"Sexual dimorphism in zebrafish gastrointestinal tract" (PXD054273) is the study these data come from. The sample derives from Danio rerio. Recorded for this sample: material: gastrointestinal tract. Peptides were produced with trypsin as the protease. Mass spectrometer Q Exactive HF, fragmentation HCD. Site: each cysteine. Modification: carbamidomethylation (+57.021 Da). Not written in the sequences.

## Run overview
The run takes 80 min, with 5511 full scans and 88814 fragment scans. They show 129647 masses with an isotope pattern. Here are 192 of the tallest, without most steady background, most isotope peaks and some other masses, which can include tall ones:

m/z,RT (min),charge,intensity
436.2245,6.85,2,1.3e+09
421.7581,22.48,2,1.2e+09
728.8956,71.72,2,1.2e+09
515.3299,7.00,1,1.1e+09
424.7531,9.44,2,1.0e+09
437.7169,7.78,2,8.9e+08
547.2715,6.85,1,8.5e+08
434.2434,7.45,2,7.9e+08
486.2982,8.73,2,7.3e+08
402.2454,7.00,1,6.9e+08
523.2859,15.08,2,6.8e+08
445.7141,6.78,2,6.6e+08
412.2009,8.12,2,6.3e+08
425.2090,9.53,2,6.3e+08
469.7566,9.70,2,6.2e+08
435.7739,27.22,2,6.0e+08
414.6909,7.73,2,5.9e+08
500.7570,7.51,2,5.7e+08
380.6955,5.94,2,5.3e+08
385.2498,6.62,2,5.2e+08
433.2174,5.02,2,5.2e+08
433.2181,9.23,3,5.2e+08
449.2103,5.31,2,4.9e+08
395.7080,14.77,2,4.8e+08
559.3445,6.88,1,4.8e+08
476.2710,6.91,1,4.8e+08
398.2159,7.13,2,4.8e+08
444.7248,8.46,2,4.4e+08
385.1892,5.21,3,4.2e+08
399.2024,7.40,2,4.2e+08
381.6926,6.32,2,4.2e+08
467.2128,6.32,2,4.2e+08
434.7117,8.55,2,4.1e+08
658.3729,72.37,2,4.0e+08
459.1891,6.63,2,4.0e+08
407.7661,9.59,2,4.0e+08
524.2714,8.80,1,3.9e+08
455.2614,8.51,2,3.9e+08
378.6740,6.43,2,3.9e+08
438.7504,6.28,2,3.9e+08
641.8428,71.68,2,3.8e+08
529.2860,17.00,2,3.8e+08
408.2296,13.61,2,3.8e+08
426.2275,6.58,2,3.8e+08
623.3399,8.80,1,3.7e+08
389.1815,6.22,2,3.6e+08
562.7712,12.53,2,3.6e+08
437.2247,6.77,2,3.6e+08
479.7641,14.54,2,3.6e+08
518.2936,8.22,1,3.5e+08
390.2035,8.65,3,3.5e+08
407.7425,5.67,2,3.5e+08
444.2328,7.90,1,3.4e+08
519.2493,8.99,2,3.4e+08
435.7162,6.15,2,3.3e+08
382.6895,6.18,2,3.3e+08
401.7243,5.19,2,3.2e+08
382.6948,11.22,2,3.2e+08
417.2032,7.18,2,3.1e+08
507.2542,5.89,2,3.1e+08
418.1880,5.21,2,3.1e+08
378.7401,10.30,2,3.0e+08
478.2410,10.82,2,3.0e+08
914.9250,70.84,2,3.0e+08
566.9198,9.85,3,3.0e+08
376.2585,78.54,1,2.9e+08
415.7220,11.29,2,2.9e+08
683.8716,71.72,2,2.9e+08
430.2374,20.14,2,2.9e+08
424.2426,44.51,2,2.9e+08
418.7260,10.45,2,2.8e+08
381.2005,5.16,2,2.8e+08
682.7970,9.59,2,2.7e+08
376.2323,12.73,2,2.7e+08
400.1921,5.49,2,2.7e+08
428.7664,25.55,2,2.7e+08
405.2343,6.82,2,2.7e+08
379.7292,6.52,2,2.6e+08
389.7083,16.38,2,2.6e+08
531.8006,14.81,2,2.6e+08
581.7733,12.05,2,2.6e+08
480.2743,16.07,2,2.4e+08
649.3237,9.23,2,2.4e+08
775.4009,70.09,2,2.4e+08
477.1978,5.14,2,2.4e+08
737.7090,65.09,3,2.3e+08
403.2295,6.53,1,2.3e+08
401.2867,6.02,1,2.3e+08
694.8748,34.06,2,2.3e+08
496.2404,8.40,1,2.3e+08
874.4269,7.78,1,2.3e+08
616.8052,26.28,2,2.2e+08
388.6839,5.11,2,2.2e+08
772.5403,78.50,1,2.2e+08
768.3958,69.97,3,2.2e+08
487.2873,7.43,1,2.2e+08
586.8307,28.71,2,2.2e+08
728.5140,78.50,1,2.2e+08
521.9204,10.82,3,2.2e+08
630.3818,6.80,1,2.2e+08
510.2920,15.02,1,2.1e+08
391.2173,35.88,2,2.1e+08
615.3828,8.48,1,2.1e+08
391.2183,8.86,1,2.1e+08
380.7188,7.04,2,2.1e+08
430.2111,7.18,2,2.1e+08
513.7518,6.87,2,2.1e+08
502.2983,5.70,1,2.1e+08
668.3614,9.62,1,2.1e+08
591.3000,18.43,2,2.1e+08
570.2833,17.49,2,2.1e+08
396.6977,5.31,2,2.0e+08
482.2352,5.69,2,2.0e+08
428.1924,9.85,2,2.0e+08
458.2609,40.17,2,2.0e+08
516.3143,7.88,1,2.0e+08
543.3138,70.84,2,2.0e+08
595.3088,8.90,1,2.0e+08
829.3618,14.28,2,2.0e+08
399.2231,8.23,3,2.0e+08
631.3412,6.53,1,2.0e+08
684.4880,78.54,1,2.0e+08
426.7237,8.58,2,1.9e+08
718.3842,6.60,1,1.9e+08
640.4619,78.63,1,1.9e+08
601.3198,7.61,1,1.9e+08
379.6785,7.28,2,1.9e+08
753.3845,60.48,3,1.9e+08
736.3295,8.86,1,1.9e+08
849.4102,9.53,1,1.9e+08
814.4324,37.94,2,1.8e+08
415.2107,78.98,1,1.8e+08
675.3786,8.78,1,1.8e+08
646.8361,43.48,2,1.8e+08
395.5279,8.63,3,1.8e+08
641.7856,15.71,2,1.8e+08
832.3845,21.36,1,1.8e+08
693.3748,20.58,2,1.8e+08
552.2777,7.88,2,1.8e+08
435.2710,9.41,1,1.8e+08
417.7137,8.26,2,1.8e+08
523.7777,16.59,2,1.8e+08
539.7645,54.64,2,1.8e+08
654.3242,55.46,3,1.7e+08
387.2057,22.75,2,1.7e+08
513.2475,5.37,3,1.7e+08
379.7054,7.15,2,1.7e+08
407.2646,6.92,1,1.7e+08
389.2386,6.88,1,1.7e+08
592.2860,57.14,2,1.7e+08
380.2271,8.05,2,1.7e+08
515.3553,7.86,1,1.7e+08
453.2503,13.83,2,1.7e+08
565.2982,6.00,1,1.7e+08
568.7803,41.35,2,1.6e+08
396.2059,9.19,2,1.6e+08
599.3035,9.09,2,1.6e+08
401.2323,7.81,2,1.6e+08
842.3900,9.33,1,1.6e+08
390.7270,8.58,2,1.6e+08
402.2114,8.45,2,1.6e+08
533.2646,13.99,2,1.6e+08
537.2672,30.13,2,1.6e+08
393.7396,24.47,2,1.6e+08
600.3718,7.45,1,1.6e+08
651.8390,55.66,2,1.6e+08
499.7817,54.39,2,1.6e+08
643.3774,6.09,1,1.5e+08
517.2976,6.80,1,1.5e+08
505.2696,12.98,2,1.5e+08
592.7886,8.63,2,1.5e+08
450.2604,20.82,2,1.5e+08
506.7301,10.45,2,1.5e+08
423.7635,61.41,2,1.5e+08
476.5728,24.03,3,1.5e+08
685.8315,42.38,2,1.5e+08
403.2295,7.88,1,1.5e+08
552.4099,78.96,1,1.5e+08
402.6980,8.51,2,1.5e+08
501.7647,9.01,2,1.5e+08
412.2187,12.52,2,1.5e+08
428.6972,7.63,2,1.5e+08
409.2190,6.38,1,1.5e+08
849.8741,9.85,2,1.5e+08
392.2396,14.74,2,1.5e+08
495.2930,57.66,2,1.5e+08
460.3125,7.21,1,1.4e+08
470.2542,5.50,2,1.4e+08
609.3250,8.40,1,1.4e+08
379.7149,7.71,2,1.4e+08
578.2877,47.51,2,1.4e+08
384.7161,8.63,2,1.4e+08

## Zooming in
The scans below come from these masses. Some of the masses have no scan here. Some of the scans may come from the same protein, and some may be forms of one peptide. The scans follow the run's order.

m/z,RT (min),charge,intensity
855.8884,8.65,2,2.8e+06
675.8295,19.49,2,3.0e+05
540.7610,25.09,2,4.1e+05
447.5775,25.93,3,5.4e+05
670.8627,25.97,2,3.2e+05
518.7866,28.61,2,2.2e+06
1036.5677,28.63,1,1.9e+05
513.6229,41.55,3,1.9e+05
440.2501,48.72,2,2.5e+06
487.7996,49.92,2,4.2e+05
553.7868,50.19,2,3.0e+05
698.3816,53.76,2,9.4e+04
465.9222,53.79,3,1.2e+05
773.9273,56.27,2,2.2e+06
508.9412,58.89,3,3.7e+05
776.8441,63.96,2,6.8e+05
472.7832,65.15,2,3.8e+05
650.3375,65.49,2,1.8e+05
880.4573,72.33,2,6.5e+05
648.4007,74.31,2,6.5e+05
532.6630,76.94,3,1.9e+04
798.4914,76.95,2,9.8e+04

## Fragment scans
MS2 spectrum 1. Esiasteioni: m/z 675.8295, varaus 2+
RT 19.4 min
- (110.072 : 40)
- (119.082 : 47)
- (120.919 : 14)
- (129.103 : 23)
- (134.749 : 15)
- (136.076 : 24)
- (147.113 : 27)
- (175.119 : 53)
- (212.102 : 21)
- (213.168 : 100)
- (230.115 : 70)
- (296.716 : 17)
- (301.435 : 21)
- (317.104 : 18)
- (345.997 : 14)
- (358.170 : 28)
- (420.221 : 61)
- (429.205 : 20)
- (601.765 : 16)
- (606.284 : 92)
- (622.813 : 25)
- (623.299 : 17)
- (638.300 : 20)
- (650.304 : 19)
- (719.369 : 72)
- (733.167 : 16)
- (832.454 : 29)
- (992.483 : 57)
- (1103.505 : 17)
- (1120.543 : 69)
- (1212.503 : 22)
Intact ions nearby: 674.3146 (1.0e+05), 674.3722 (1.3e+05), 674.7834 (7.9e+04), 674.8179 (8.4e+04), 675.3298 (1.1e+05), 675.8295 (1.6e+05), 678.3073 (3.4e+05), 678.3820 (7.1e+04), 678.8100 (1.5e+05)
Proposed sequence: TQQCLLADGTSR with an M+1 precursor - 99%
Protein: Alcohol dehydrogenase 6 (zgc:77938, Q6NZZ1)
Explained peaks:
606.284 → y6+
719.369 → y7+
230.115 → b2+
1120.543 → y10+
420.221 → y4+
992.483 → y9+
175.119 → y1+
832.454 → y8+
358.170 → b3+
212.102 → b2-H2O+

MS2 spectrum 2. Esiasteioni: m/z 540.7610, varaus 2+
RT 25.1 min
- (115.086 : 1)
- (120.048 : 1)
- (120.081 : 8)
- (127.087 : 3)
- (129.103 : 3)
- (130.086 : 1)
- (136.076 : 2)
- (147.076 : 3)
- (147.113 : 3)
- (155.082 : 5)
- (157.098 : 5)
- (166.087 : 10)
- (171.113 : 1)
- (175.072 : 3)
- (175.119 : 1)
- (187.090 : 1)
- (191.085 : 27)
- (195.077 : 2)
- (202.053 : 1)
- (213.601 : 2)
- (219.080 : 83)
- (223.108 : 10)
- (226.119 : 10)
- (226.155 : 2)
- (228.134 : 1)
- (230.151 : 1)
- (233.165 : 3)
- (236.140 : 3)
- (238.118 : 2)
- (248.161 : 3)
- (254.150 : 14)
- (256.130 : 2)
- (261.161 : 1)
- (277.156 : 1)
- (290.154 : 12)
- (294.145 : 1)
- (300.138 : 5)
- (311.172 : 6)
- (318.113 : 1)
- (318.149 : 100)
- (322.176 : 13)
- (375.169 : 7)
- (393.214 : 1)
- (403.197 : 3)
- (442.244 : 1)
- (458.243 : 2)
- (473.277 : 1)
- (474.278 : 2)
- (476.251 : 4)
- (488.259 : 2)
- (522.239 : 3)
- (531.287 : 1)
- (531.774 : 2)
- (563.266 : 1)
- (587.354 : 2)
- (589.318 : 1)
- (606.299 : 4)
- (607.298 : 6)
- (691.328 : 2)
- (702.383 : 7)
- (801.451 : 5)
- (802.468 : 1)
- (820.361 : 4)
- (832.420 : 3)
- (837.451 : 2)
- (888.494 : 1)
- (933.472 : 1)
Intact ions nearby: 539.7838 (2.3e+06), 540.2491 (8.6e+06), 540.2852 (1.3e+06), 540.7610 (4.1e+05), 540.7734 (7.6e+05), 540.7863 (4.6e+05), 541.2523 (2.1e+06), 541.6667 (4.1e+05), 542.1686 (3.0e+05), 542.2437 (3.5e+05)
Proposed sequence: FLEQEVCR - 90%
Protein: Nuclear pore complex protein Nup155 (nup155, Q7ZW07)
Explained peaks:
120.081 → imm. F
820.361 → y6+
233.165 → a2+
691.328 → y5+
563.266 → y4+
175.119 → y1+
261.161 → b2+

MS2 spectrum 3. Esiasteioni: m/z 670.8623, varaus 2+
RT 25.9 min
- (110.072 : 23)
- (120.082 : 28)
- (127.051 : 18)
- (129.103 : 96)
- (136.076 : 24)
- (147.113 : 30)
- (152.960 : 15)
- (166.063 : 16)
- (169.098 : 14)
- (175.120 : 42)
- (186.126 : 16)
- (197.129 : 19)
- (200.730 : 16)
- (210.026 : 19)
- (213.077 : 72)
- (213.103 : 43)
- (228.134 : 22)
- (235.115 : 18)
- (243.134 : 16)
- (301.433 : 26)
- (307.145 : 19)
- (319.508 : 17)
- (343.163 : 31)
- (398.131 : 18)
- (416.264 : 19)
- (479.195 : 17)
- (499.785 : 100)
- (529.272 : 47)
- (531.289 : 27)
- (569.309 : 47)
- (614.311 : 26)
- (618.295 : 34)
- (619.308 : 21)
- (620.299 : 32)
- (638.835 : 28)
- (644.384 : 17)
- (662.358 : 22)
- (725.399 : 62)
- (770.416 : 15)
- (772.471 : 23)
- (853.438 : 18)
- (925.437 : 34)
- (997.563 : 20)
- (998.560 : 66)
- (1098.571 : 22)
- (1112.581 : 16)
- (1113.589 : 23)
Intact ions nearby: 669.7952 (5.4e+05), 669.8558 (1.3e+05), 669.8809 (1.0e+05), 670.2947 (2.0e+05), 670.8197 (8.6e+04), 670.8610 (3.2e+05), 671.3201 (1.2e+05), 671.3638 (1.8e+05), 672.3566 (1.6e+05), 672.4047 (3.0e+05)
Proposed sequence: INDPEKLDQIR - 99%
Protein: T-complex protein 1 subunit alpha (tcp1, Q9W792)
Explained peaks:
499.785 → y8++
998.560 → y8+
175.120 → y1+
343.163 → b3+
531.289 → y4+
614.311 → y10++
772.471 → y6+
1113.589 → y9+
228.134 → b2+
662.358 → precursor-NH3++
416.264 → y3+
644.384 → y5+

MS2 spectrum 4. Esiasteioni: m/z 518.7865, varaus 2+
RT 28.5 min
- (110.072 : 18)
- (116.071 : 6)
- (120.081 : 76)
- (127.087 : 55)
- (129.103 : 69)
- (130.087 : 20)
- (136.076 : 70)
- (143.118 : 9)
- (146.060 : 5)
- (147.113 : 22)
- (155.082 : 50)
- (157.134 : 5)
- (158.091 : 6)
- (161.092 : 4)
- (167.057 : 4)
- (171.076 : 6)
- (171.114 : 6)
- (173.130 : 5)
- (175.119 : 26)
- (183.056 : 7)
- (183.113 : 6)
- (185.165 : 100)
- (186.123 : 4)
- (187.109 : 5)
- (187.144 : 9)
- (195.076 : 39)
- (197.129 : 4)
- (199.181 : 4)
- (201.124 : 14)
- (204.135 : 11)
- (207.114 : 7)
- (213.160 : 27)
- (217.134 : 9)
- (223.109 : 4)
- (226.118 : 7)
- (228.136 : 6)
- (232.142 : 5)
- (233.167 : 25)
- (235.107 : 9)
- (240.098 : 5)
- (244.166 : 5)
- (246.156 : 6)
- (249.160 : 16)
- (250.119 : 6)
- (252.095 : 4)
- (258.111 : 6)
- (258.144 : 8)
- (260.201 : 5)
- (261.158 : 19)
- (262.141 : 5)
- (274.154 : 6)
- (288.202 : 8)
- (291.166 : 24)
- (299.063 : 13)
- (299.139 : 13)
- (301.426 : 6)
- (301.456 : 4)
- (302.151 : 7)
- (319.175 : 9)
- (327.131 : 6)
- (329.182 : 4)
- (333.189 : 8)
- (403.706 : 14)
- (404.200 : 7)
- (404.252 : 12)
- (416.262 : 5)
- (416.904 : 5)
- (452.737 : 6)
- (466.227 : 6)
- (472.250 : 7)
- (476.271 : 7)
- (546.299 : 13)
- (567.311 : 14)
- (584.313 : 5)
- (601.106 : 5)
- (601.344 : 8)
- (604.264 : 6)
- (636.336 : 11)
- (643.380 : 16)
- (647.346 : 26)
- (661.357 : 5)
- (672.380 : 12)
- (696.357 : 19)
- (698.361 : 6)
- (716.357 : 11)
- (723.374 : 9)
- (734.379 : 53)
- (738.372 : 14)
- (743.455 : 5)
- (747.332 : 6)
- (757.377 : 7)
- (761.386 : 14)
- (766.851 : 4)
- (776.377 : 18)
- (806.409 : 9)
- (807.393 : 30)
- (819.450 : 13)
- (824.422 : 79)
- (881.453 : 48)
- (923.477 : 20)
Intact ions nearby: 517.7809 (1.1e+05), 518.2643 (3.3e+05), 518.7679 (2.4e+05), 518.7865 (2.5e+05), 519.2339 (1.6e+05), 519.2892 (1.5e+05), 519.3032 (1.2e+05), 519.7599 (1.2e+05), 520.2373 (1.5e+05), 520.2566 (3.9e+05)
Proposed sequence: LVQEYLSGK - 99%
Protein: Alcohol dehydrogenase 6 (zgc:77938, Q6NZZ1)
Explained peaks:
185.165 → a2+
824.422 → y7+
136.076 → imm. Y
129.103 → y1-H2O+
807.393 → y7-NH3+
213.160 → b2+
291.166 → y3+
147.113 → y1+
130.087 → y1-NH3+
923.477 → y8+
696.357 → y6+
567.311 → y5+
403.706 → y7-H2O++
404.252 → y4+
204.135 → y2+
806.409 → y7-H2O+
258.144 → int LSG
404.200 → y7-NH3++
187.109 → y2-NH3+
186.123 → y2-H2O+

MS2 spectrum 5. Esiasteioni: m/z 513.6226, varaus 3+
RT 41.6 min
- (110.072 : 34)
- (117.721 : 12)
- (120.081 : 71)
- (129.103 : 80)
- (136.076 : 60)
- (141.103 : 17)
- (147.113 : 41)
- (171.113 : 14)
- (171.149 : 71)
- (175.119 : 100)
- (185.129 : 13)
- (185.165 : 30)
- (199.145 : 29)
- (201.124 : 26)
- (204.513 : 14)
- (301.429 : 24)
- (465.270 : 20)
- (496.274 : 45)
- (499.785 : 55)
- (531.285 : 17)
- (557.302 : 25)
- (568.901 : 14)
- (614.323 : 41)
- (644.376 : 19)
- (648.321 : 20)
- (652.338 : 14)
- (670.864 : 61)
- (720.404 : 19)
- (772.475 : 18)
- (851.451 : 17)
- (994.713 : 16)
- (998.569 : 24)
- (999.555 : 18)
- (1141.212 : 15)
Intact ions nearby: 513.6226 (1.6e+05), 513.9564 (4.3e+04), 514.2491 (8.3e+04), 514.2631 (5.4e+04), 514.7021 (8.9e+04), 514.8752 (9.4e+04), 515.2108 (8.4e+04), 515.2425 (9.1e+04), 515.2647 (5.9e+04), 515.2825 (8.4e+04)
Compared with scan 3, the neutral mass is about 198.14 Da heavier. Shared peaks include scan 3's y1+, y4+, y5+, y6+, y8+, y8++ and y10++.
Proposed sequence: VVINDPEKLDQIR - 99%
Protein: T-complex protein 1 subunit alpha (tcp1, Q9W792)
Explained peaks:
175.119 → y1+
171.149 → a2+
670.864 → y11++
499.785 → y8++
496.274 → b9-NH3++
614.323 → y10++
199.145 → b2+
557.302 → y9++
998.569 → y8+
720.404 → y12++
644.376 → y5+
772.475 → y6+
531.285 → y4+

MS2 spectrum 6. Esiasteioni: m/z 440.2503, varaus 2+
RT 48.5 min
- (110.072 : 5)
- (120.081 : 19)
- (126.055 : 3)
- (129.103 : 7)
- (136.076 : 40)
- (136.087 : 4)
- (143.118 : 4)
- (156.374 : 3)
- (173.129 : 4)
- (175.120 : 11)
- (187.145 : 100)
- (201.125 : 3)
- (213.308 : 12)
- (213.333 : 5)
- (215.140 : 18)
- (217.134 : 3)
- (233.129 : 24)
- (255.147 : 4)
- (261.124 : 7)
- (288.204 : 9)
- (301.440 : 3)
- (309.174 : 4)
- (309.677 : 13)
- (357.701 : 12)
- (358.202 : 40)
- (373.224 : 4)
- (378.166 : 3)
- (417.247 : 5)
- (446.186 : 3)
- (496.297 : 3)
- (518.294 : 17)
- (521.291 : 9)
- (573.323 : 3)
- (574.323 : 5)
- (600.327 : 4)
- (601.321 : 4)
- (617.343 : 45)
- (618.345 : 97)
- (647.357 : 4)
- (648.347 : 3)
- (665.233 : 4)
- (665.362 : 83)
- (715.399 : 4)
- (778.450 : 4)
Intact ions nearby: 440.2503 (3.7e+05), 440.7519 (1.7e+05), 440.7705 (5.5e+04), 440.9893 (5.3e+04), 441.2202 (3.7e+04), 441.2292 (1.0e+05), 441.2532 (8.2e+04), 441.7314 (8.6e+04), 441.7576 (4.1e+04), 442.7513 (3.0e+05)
Proposed sequence: TLFTELR - 99%
Protein: Transmembrane protein 33 (tmem33, Q803C2)
Explained peaks:
187.145 → a2+
665.362 → y5+
120.081 → imm. F
215.140 → b2+
518.294 → y4+
175.120 → y1+
288.204 → y2+
417.247 → y3+
647.357 → y5-H2O+
778.450 → y6+
378.166 → int FTE

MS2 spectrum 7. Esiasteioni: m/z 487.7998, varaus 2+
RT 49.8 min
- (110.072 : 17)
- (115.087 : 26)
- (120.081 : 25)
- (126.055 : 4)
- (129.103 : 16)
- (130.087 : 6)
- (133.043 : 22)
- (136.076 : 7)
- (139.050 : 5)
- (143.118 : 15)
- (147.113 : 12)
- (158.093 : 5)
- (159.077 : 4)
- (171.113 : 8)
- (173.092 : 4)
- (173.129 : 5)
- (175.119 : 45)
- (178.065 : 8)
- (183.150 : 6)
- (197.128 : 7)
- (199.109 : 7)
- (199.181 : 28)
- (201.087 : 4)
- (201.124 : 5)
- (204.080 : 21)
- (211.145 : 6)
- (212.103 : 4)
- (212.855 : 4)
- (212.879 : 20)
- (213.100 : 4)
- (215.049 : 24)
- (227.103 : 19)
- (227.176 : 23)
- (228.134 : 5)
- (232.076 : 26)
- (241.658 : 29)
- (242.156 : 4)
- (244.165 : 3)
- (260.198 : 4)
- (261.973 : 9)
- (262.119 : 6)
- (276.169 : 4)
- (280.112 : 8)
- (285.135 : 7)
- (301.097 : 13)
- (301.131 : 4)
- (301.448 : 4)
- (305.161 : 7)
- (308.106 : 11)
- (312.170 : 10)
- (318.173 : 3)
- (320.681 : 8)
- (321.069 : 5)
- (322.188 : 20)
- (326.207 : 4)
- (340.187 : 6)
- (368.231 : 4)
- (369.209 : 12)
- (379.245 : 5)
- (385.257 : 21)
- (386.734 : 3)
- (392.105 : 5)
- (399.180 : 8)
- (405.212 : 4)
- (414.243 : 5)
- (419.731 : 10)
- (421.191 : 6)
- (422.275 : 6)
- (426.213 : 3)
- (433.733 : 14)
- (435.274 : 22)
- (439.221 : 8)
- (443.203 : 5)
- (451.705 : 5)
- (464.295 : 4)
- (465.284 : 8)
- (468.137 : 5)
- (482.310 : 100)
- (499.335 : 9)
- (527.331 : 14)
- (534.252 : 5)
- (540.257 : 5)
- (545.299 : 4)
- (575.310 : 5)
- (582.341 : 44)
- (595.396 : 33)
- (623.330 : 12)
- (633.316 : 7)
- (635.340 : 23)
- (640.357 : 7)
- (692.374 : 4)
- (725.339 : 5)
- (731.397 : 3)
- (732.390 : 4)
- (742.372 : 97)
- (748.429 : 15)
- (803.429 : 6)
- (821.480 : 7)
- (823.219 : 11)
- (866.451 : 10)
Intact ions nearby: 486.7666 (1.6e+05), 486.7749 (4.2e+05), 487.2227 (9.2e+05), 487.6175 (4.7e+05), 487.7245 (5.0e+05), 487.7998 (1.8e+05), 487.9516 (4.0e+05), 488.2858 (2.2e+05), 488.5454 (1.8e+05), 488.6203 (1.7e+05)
Proposed sequence: not identified

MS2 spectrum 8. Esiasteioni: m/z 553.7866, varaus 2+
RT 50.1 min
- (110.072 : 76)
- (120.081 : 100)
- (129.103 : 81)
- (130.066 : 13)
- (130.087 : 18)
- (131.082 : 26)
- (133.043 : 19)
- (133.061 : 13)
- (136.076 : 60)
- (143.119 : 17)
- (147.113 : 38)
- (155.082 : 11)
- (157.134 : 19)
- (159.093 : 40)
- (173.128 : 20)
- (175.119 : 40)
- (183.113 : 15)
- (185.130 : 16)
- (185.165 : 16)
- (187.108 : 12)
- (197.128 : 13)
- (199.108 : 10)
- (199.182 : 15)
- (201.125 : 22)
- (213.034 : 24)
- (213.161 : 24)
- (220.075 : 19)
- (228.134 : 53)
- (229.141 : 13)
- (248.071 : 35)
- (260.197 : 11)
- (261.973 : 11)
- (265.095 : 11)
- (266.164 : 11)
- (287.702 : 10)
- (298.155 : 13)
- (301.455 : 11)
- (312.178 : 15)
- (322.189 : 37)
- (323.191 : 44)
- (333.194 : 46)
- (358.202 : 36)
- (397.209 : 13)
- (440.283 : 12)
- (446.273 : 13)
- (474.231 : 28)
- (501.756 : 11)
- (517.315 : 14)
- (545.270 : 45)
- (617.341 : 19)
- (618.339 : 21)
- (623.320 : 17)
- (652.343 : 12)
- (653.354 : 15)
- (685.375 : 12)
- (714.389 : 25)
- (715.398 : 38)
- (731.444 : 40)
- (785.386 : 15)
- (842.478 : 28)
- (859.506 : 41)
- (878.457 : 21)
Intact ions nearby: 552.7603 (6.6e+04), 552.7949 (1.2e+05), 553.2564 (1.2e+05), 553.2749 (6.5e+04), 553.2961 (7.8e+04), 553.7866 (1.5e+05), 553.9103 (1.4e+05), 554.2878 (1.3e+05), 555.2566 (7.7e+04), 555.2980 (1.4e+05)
Proposed sequence: SCQTLALWK - 99%
Protein: Nuclear pore complex protein Nup155 (nup155, Q7ZW07)
Explained peaks:
129.103 → y1-H2O+
333.194 → y2+
545.270 → precursor-NH3++
859.506 → y7+
731.444 → y6+
159.093 → imm. W
147.113 → y1+
248.071 → b2+
842.478 → y7-NH3+
133.043 → imm. C(cam)
220.075 → a2+
130.087 → y1-NH3+
517.315 → y4+
446.273 → y3+
501.756 → y8-NH3++

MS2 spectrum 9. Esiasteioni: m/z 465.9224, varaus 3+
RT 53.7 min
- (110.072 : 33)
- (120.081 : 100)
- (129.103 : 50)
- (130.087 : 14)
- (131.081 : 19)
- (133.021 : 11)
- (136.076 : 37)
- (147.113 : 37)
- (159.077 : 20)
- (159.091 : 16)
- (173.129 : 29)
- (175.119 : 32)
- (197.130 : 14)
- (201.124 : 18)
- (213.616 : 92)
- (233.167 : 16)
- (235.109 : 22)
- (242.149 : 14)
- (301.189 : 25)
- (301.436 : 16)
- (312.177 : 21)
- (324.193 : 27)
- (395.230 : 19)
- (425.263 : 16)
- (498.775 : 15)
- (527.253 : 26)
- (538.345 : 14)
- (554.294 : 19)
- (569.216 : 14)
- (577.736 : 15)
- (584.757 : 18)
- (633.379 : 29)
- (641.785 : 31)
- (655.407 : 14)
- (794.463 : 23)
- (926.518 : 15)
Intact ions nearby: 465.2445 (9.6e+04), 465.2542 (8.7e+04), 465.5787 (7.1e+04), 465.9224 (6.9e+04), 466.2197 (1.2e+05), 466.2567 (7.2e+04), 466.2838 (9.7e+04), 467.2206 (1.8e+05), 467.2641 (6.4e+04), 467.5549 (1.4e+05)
Proposed sequence: ASLQAMQQLIHR - 99%
Protein: Nuclear pore complex protein Nup155 (nup155, Q7ZW07)
Explained peaks:
110.072 → imm. H
175.119 → y1+
794.463 → y6+
312.177 → y2+
159.077 → b2+
554.294 → y9-NH3++
131.081 → a2+
425.263 → y3+
498.775 → y8++
538.345 → y4+

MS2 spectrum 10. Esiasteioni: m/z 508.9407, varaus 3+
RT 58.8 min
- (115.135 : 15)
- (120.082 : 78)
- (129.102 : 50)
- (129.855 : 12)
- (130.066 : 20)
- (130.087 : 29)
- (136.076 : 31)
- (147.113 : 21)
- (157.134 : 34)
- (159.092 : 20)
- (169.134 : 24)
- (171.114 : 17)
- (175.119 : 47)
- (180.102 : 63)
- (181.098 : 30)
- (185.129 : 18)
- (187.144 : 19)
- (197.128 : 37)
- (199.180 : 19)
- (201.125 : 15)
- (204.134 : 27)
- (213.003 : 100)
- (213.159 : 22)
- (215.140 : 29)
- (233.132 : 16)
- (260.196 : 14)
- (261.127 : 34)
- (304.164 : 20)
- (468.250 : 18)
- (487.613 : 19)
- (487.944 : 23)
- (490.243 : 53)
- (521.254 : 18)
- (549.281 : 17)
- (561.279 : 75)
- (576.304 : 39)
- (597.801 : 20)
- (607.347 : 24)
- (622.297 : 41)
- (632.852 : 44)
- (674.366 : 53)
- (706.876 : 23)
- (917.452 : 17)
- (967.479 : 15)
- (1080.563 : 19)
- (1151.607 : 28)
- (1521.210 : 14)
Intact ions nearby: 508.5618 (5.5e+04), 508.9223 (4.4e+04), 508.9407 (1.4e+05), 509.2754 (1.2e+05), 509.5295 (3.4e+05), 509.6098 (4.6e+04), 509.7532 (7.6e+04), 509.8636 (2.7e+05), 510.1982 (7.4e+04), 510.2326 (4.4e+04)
Proposed sequence: IM[+15.9949]IALLDRDYTGK - 99%
Protein: Uncharacterized protein LOC449543 (gca, Q63ZW0)
Explained peaks:
129.102 → y1-H2O+
632.852 → y11++
576.304 → y10++
197.128 → b2-CH4SO+
261.127 → b2+
136.076 → imm. Y
130.087 → y1-NH3+
1151.607 → y10+
204.134 → y2+
147.113 → y1+
1080.563 → y9+
468.250 → y4+
233.132 → a2+
967.479 → y8+

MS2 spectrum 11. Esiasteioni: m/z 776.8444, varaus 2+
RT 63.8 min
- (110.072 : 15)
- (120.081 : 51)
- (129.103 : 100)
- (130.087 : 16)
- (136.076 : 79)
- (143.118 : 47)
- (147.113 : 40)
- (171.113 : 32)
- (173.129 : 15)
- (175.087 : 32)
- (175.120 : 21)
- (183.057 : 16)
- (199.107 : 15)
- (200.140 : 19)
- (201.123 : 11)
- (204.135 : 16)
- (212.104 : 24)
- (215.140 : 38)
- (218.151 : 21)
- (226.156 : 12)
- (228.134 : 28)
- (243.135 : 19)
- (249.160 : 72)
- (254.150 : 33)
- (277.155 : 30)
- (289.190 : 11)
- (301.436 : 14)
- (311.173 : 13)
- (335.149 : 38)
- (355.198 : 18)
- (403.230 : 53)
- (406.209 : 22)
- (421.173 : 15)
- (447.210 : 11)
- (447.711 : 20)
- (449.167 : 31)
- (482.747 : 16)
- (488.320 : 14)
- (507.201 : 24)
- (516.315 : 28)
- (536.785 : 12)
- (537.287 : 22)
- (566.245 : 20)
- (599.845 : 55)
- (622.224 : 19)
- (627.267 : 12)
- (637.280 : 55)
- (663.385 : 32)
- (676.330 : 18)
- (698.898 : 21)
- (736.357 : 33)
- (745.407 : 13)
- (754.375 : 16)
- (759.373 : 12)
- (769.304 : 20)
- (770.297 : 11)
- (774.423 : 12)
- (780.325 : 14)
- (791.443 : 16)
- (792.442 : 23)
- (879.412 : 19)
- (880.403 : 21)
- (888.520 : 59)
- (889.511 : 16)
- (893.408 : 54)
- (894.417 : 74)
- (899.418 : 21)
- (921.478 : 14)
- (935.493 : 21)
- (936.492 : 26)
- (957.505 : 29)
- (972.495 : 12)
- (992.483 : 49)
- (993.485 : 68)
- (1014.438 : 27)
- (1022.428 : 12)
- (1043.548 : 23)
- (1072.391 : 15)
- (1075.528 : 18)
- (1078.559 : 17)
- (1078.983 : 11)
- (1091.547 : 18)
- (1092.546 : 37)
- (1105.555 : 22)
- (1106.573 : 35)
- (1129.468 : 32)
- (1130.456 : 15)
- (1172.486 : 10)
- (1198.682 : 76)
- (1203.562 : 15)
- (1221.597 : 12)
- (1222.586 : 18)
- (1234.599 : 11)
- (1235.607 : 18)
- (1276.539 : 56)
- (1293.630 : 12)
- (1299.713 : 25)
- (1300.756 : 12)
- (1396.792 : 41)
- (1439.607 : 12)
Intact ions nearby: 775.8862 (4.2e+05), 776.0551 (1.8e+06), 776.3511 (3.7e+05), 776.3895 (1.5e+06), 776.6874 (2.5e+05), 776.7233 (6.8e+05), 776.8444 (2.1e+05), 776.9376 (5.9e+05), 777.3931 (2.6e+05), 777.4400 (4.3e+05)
Proposed sequence: IYFDDYVACCVK - 99%
Protein: Uncharacterized protein LOC449543 (gca, Q63ZW0)
Explained peaks:
129.103 → y1-H2O+
136.076 → imm. Y
249.160 → a2+
1276.539 → y10+
637.280 → y5+
120.081 → imm. F
147.113 → y1+
736.357 → y6+
1129.468 → y9+
277.155 → b2+
1014.438 → y8+
406.209 → y3+
899.418 → y7+
566.245 → y4+
130.087 → y1-NH3+
1439.607 → y11+

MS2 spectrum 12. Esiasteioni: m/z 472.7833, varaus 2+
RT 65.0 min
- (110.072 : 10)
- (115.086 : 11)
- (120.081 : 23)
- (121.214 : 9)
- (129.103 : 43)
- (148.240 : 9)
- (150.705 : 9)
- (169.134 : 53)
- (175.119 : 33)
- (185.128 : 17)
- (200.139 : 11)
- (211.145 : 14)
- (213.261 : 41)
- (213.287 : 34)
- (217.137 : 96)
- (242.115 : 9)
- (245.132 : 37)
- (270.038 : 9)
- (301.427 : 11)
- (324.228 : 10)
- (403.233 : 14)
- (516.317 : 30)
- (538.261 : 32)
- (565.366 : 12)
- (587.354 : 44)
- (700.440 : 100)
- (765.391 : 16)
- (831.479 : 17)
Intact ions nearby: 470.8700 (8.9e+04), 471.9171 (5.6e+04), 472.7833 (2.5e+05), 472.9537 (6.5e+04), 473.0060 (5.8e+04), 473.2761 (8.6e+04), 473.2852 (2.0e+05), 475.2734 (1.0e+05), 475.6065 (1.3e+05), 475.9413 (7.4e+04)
Proposed sequence: IMIALLDR - 99%
Protein: Uncharacterized protein LOC449543 (gca, Q63ZW0)
Explained peaks:
700.440 → y6+
217.137 → a2+
587.354 → y5+
245.132 → b2+
175.119 → y1+
516.317 → y4+
831.479 → y7+
185.128 → int IA
403.233 → y3+

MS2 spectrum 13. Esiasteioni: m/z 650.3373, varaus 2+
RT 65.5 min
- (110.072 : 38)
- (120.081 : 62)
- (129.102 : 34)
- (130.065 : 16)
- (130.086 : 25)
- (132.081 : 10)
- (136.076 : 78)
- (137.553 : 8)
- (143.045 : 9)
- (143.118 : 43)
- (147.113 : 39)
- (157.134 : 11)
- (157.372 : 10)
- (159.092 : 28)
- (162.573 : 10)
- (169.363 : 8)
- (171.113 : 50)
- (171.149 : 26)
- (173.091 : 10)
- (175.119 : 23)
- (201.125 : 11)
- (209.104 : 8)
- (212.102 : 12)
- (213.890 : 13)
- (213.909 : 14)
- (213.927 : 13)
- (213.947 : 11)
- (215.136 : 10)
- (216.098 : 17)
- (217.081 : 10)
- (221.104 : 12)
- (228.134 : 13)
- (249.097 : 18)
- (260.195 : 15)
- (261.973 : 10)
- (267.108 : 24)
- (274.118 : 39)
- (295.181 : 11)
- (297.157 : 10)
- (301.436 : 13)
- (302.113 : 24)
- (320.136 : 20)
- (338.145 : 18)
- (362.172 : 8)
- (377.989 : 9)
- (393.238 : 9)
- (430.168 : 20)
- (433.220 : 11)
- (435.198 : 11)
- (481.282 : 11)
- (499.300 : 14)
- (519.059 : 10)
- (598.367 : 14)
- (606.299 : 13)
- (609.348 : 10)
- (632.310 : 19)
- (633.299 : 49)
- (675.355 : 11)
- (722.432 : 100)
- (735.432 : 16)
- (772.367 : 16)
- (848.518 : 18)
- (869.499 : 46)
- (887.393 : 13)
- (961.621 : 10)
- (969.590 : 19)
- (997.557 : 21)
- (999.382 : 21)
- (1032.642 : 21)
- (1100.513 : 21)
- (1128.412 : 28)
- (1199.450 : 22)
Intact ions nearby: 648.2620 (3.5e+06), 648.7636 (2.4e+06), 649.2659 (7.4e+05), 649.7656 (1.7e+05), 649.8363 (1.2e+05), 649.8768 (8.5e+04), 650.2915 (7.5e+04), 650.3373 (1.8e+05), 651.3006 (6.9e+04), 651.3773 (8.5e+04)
Proposed sequence: unassigned

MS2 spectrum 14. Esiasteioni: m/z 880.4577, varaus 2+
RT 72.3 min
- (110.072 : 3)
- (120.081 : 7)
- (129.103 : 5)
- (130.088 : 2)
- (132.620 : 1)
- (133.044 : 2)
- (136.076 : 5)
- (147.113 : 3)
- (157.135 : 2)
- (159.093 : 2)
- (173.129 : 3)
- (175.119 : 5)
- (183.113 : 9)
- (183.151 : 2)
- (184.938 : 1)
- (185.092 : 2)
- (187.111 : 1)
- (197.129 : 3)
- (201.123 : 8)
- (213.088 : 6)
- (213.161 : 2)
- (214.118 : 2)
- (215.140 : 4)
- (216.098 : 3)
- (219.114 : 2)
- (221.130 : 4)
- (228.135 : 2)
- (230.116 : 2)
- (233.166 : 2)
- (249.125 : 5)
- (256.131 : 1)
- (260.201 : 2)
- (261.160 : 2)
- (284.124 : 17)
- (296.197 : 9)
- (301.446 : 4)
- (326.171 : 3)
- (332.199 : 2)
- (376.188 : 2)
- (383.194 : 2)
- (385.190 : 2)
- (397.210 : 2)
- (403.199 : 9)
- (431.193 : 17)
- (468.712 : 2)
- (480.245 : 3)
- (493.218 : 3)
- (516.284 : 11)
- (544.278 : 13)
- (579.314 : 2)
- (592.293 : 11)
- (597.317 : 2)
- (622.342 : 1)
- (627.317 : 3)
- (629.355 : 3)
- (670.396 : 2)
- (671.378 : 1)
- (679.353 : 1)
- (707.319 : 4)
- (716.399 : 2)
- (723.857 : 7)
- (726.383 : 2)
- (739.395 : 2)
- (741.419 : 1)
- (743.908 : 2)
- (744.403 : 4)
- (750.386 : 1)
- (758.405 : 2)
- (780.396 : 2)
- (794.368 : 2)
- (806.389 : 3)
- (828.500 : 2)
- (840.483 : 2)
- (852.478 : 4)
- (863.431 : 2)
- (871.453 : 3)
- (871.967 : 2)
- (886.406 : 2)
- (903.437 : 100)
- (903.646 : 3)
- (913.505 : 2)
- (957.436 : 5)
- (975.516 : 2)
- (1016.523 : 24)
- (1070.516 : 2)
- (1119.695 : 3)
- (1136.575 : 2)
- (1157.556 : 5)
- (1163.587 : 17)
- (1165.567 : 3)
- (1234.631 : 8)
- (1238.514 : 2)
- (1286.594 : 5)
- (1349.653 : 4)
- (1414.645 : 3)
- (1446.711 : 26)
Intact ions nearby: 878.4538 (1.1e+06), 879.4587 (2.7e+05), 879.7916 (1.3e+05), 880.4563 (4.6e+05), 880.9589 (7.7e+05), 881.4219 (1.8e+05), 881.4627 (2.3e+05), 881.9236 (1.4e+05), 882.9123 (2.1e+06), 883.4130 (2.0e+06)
Proposed sequence: VTLPDAFLPVDVCSAR - 99%
Protein: Autophagy-related protein 9 (atg9a, F1QCA8)
Explained peaks:
903.437 → y8+
1446.711 → y13+
1016.523 → y9+
284.124 → int PDA
431.193 → int PDAF
1163.587 → y10+
544.278 → int PDAFL
592.293 → y5+
296.197 → b3-H2O+
183.113 → b2-H2O+
201.123 → b2+
1234.631 → y11+
723.857 → y13++
120.081 → imm. F
213.088 → int PD
175.119 → y1+
1349.653 → y12+
744.403 → b7+
215.140 → int TL
707.319 → y6+
493.218 → y4+
326.171 → int LPD
806.389 → y7+
871.453 → precursor-H2O++
173.129 → a2+
197.129 → int PV
726.383 → b7-H2O+
233.166 → int FL-CO
597.317 → b6+
261.160 → int FL
332.199 → int AFL
579.314 → b6-H2O+
780.396 → y14++
716.399 → a7+
133.044 → imm. C(cam)
886.406 → y8-NH3+
397.210 → int LPDA
219.114 → int AF
185.092 → int PD-CO

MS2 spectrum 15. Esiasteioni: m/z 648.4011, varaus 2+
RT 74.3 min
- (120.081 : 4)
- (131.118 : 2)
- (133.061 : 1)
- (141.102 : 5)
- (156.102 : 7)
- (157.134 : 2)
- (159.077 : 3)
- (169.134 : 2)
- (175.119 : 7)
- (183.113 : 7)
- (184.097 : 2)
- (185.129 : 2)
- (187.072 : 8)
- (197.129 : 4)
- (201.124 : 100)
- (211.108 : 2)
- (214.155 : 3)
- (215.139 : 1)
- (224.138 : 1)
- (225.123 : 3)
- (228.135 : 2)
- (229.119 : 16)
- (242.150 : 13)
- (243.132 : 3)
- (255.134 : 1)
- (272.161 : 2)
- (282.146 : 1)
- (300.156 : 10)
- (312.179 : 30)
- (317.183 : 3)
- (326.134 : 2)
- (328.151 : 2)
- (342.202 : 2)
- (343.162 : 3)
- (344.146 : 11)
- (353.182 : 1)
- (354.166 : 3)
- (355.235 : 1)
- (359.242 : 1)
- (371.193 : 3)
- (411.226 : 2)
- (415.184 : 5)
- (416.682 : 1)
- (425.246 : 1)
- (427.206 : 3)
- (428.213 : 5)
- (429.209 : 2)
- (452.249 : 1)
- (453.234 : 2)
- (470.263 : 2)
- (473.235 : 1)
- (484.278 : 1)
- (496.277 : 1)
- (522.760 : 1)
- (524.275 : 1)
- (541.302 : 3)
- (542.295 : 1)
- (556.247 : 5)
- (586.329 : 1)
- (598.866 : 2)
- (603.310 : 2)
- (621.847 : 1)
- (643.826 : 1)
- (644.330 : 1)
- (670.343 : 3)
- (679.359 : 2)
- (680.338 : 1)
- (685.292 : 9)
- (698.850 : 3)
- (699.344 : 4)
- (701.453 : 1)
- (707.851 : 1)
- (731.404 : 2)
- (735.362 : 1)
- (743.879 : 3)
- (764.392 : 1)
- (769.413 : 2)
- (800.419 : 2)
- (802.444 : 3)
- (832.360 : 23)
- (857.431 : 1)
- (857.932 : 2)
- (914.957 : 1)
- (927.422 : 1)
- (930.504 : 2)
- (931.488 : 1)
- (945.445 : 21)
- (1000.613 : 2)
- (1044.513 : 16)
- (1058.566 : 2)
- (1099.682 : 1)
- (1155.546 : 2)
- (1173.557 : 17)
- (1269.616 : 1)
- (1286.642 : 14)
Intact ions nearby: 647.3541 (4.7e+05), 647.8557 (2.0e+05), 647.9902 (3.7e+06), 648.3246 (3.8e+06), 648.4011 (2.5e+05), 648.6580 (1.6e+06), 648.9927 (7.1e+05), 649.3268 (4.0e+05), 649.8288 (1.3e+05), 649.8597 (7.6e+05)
Proposed sequence: VPVDALLTNLIK - 90%
Protein: NACHT, LRR and PYD domains-containing protein 3 (si:ch211-201o1.1, A0AC58HIG5)
Explained peaks:
197.129 → b2+
1000.613 → y9+
169.134 → a2+
598.866 → y11++
411.226 → b4+
1099.682 → y10+
701.453 → y6+
Likely also present: DIDALQLEVLFEEDHR, charge 3, m/z 647.99; its peaks: y1+ 175.119, b2+ 229.119, y2+ 312.179, b3+ 344.146, b4+ 415.184, y3+ 427.206, y4+ 556.247, y5+ 685.292, b7+ 769.413, y6+ 832.360, y7+ 945.445, y8+ 1044.513, y9+ 1173.557, y10+ 1286.642

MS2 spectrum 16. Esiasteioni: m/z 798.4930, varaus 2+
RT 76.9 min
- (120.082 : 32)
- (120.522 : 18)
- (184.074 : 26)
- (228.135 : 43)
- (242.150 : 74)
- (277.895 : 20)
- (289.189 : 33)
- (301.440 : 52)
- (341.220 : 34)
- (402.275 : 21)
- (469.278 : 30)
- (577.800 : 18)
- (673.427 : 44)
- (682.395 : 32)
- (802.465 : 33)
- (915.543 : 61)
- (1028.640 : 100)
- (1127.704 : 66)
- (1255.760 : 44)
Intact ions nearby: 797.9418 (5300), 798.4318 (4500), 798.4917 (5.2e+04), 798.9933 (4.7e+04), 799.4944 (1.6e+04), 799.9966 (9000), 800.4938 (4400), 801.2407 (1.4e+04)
Proposed sequence: AGIVQVLLETVAIAAK - 99%
Protein: Protein EFR3 homolog A isoform X1 (efr3a, A0AC58GJ42)
Explained peaks:
1028.640 → y10+
242.150 → b3+
1127.704 → y11+
915.543 → y9+
1255.760 → y12+
673.427 → y7+
228.135 → int VQ
341.220 → b4+
289.189 → y3+
802.465 → y8+
469.278 → b5+
402.275 → y4+

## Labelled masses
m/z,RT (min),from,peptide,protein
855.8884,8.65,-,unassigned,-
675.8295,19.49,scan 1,TQQCLLADGTSR with an M+1 precursor,Alcohol dehydrogenase 6 (Q6NZZ1)
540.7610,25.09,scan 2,FLEQEVCR,nup155
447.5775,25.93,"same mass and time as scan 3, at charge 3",INDPEKLDQIR,tcp1
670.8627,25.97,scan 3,INDPEKLDQIR,tcp1
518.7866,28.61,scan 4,LVQEYLSGK,Alcohol dehydrogenase 6 (Q6NZZ1)
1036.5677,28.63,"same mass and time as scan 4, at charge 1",LVQEYLSGK,Alcohol dehydrogenase 6 (Q6NZZ1)
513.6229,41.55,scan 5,VVINDPEKLDQIR,tcp1
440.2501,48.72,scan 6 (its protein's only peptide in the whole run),TLFTELR,tmem33 (rests on one peptide)
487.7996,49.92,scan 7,unassigned,-
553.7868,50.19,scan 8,SCQTLALWK,nup155
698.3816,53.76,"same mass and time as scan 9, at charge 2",ASLQAMQQLIHR,nup155
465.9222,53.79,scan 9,ASLQAMQQLIHR,nup155
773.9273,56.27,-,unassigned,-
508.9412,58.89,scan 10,IM[+15.9949]IALLDRDYTGK,gca
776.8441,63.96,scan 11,IYFDDYVACCVK,gca
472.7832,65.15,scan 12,IMIALLDR,gca
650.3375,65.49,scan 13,unassigned,-
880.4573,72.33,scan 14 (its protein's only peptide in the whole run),VTLPDAFLPVDVCSAR,atg9a (rests on one peptide)
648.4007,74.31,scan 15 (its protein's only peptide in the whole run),VPVDALLTNLIK,si:ch211-201o1.1 (rests on one peptide)
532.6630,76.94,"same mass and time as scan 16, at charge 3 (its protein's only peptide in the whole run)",AGIVQVLLETVAIAAK,efr3a (rests on one peptide)
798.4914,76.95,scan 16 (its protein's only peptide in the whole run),AGIVQVLLETVAIAAK,efr3a (rests on one peptide)

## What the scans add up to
- Scans 1 and 4: 2 peptides of Alcohol dehydrogenase 6 (zgc:77938, Q6NZZ1). These scans cover residues 123-134 and 335-343 of its 378 residues.
- Scans 2, 8 and 9: 3 peptides of Nuclear pore complex protein Nup155 (nup155, Q7ZW07). These scans cover residues 776-796 and 1270-1277 of its 1391 residues.
- Scans 3 and 5: 2 peptides of T-complex protein 1 subunit alpha (tcp1, Q9W792). These scans cover residues 253-265 of its 556 residues.
- Scans 10, 11 and 12: 3 peptides of Uncharacterized protein LOC449543 (gca, Q63ZW0). These scans cover residues 84-96 and 161-172 of its 205 residues.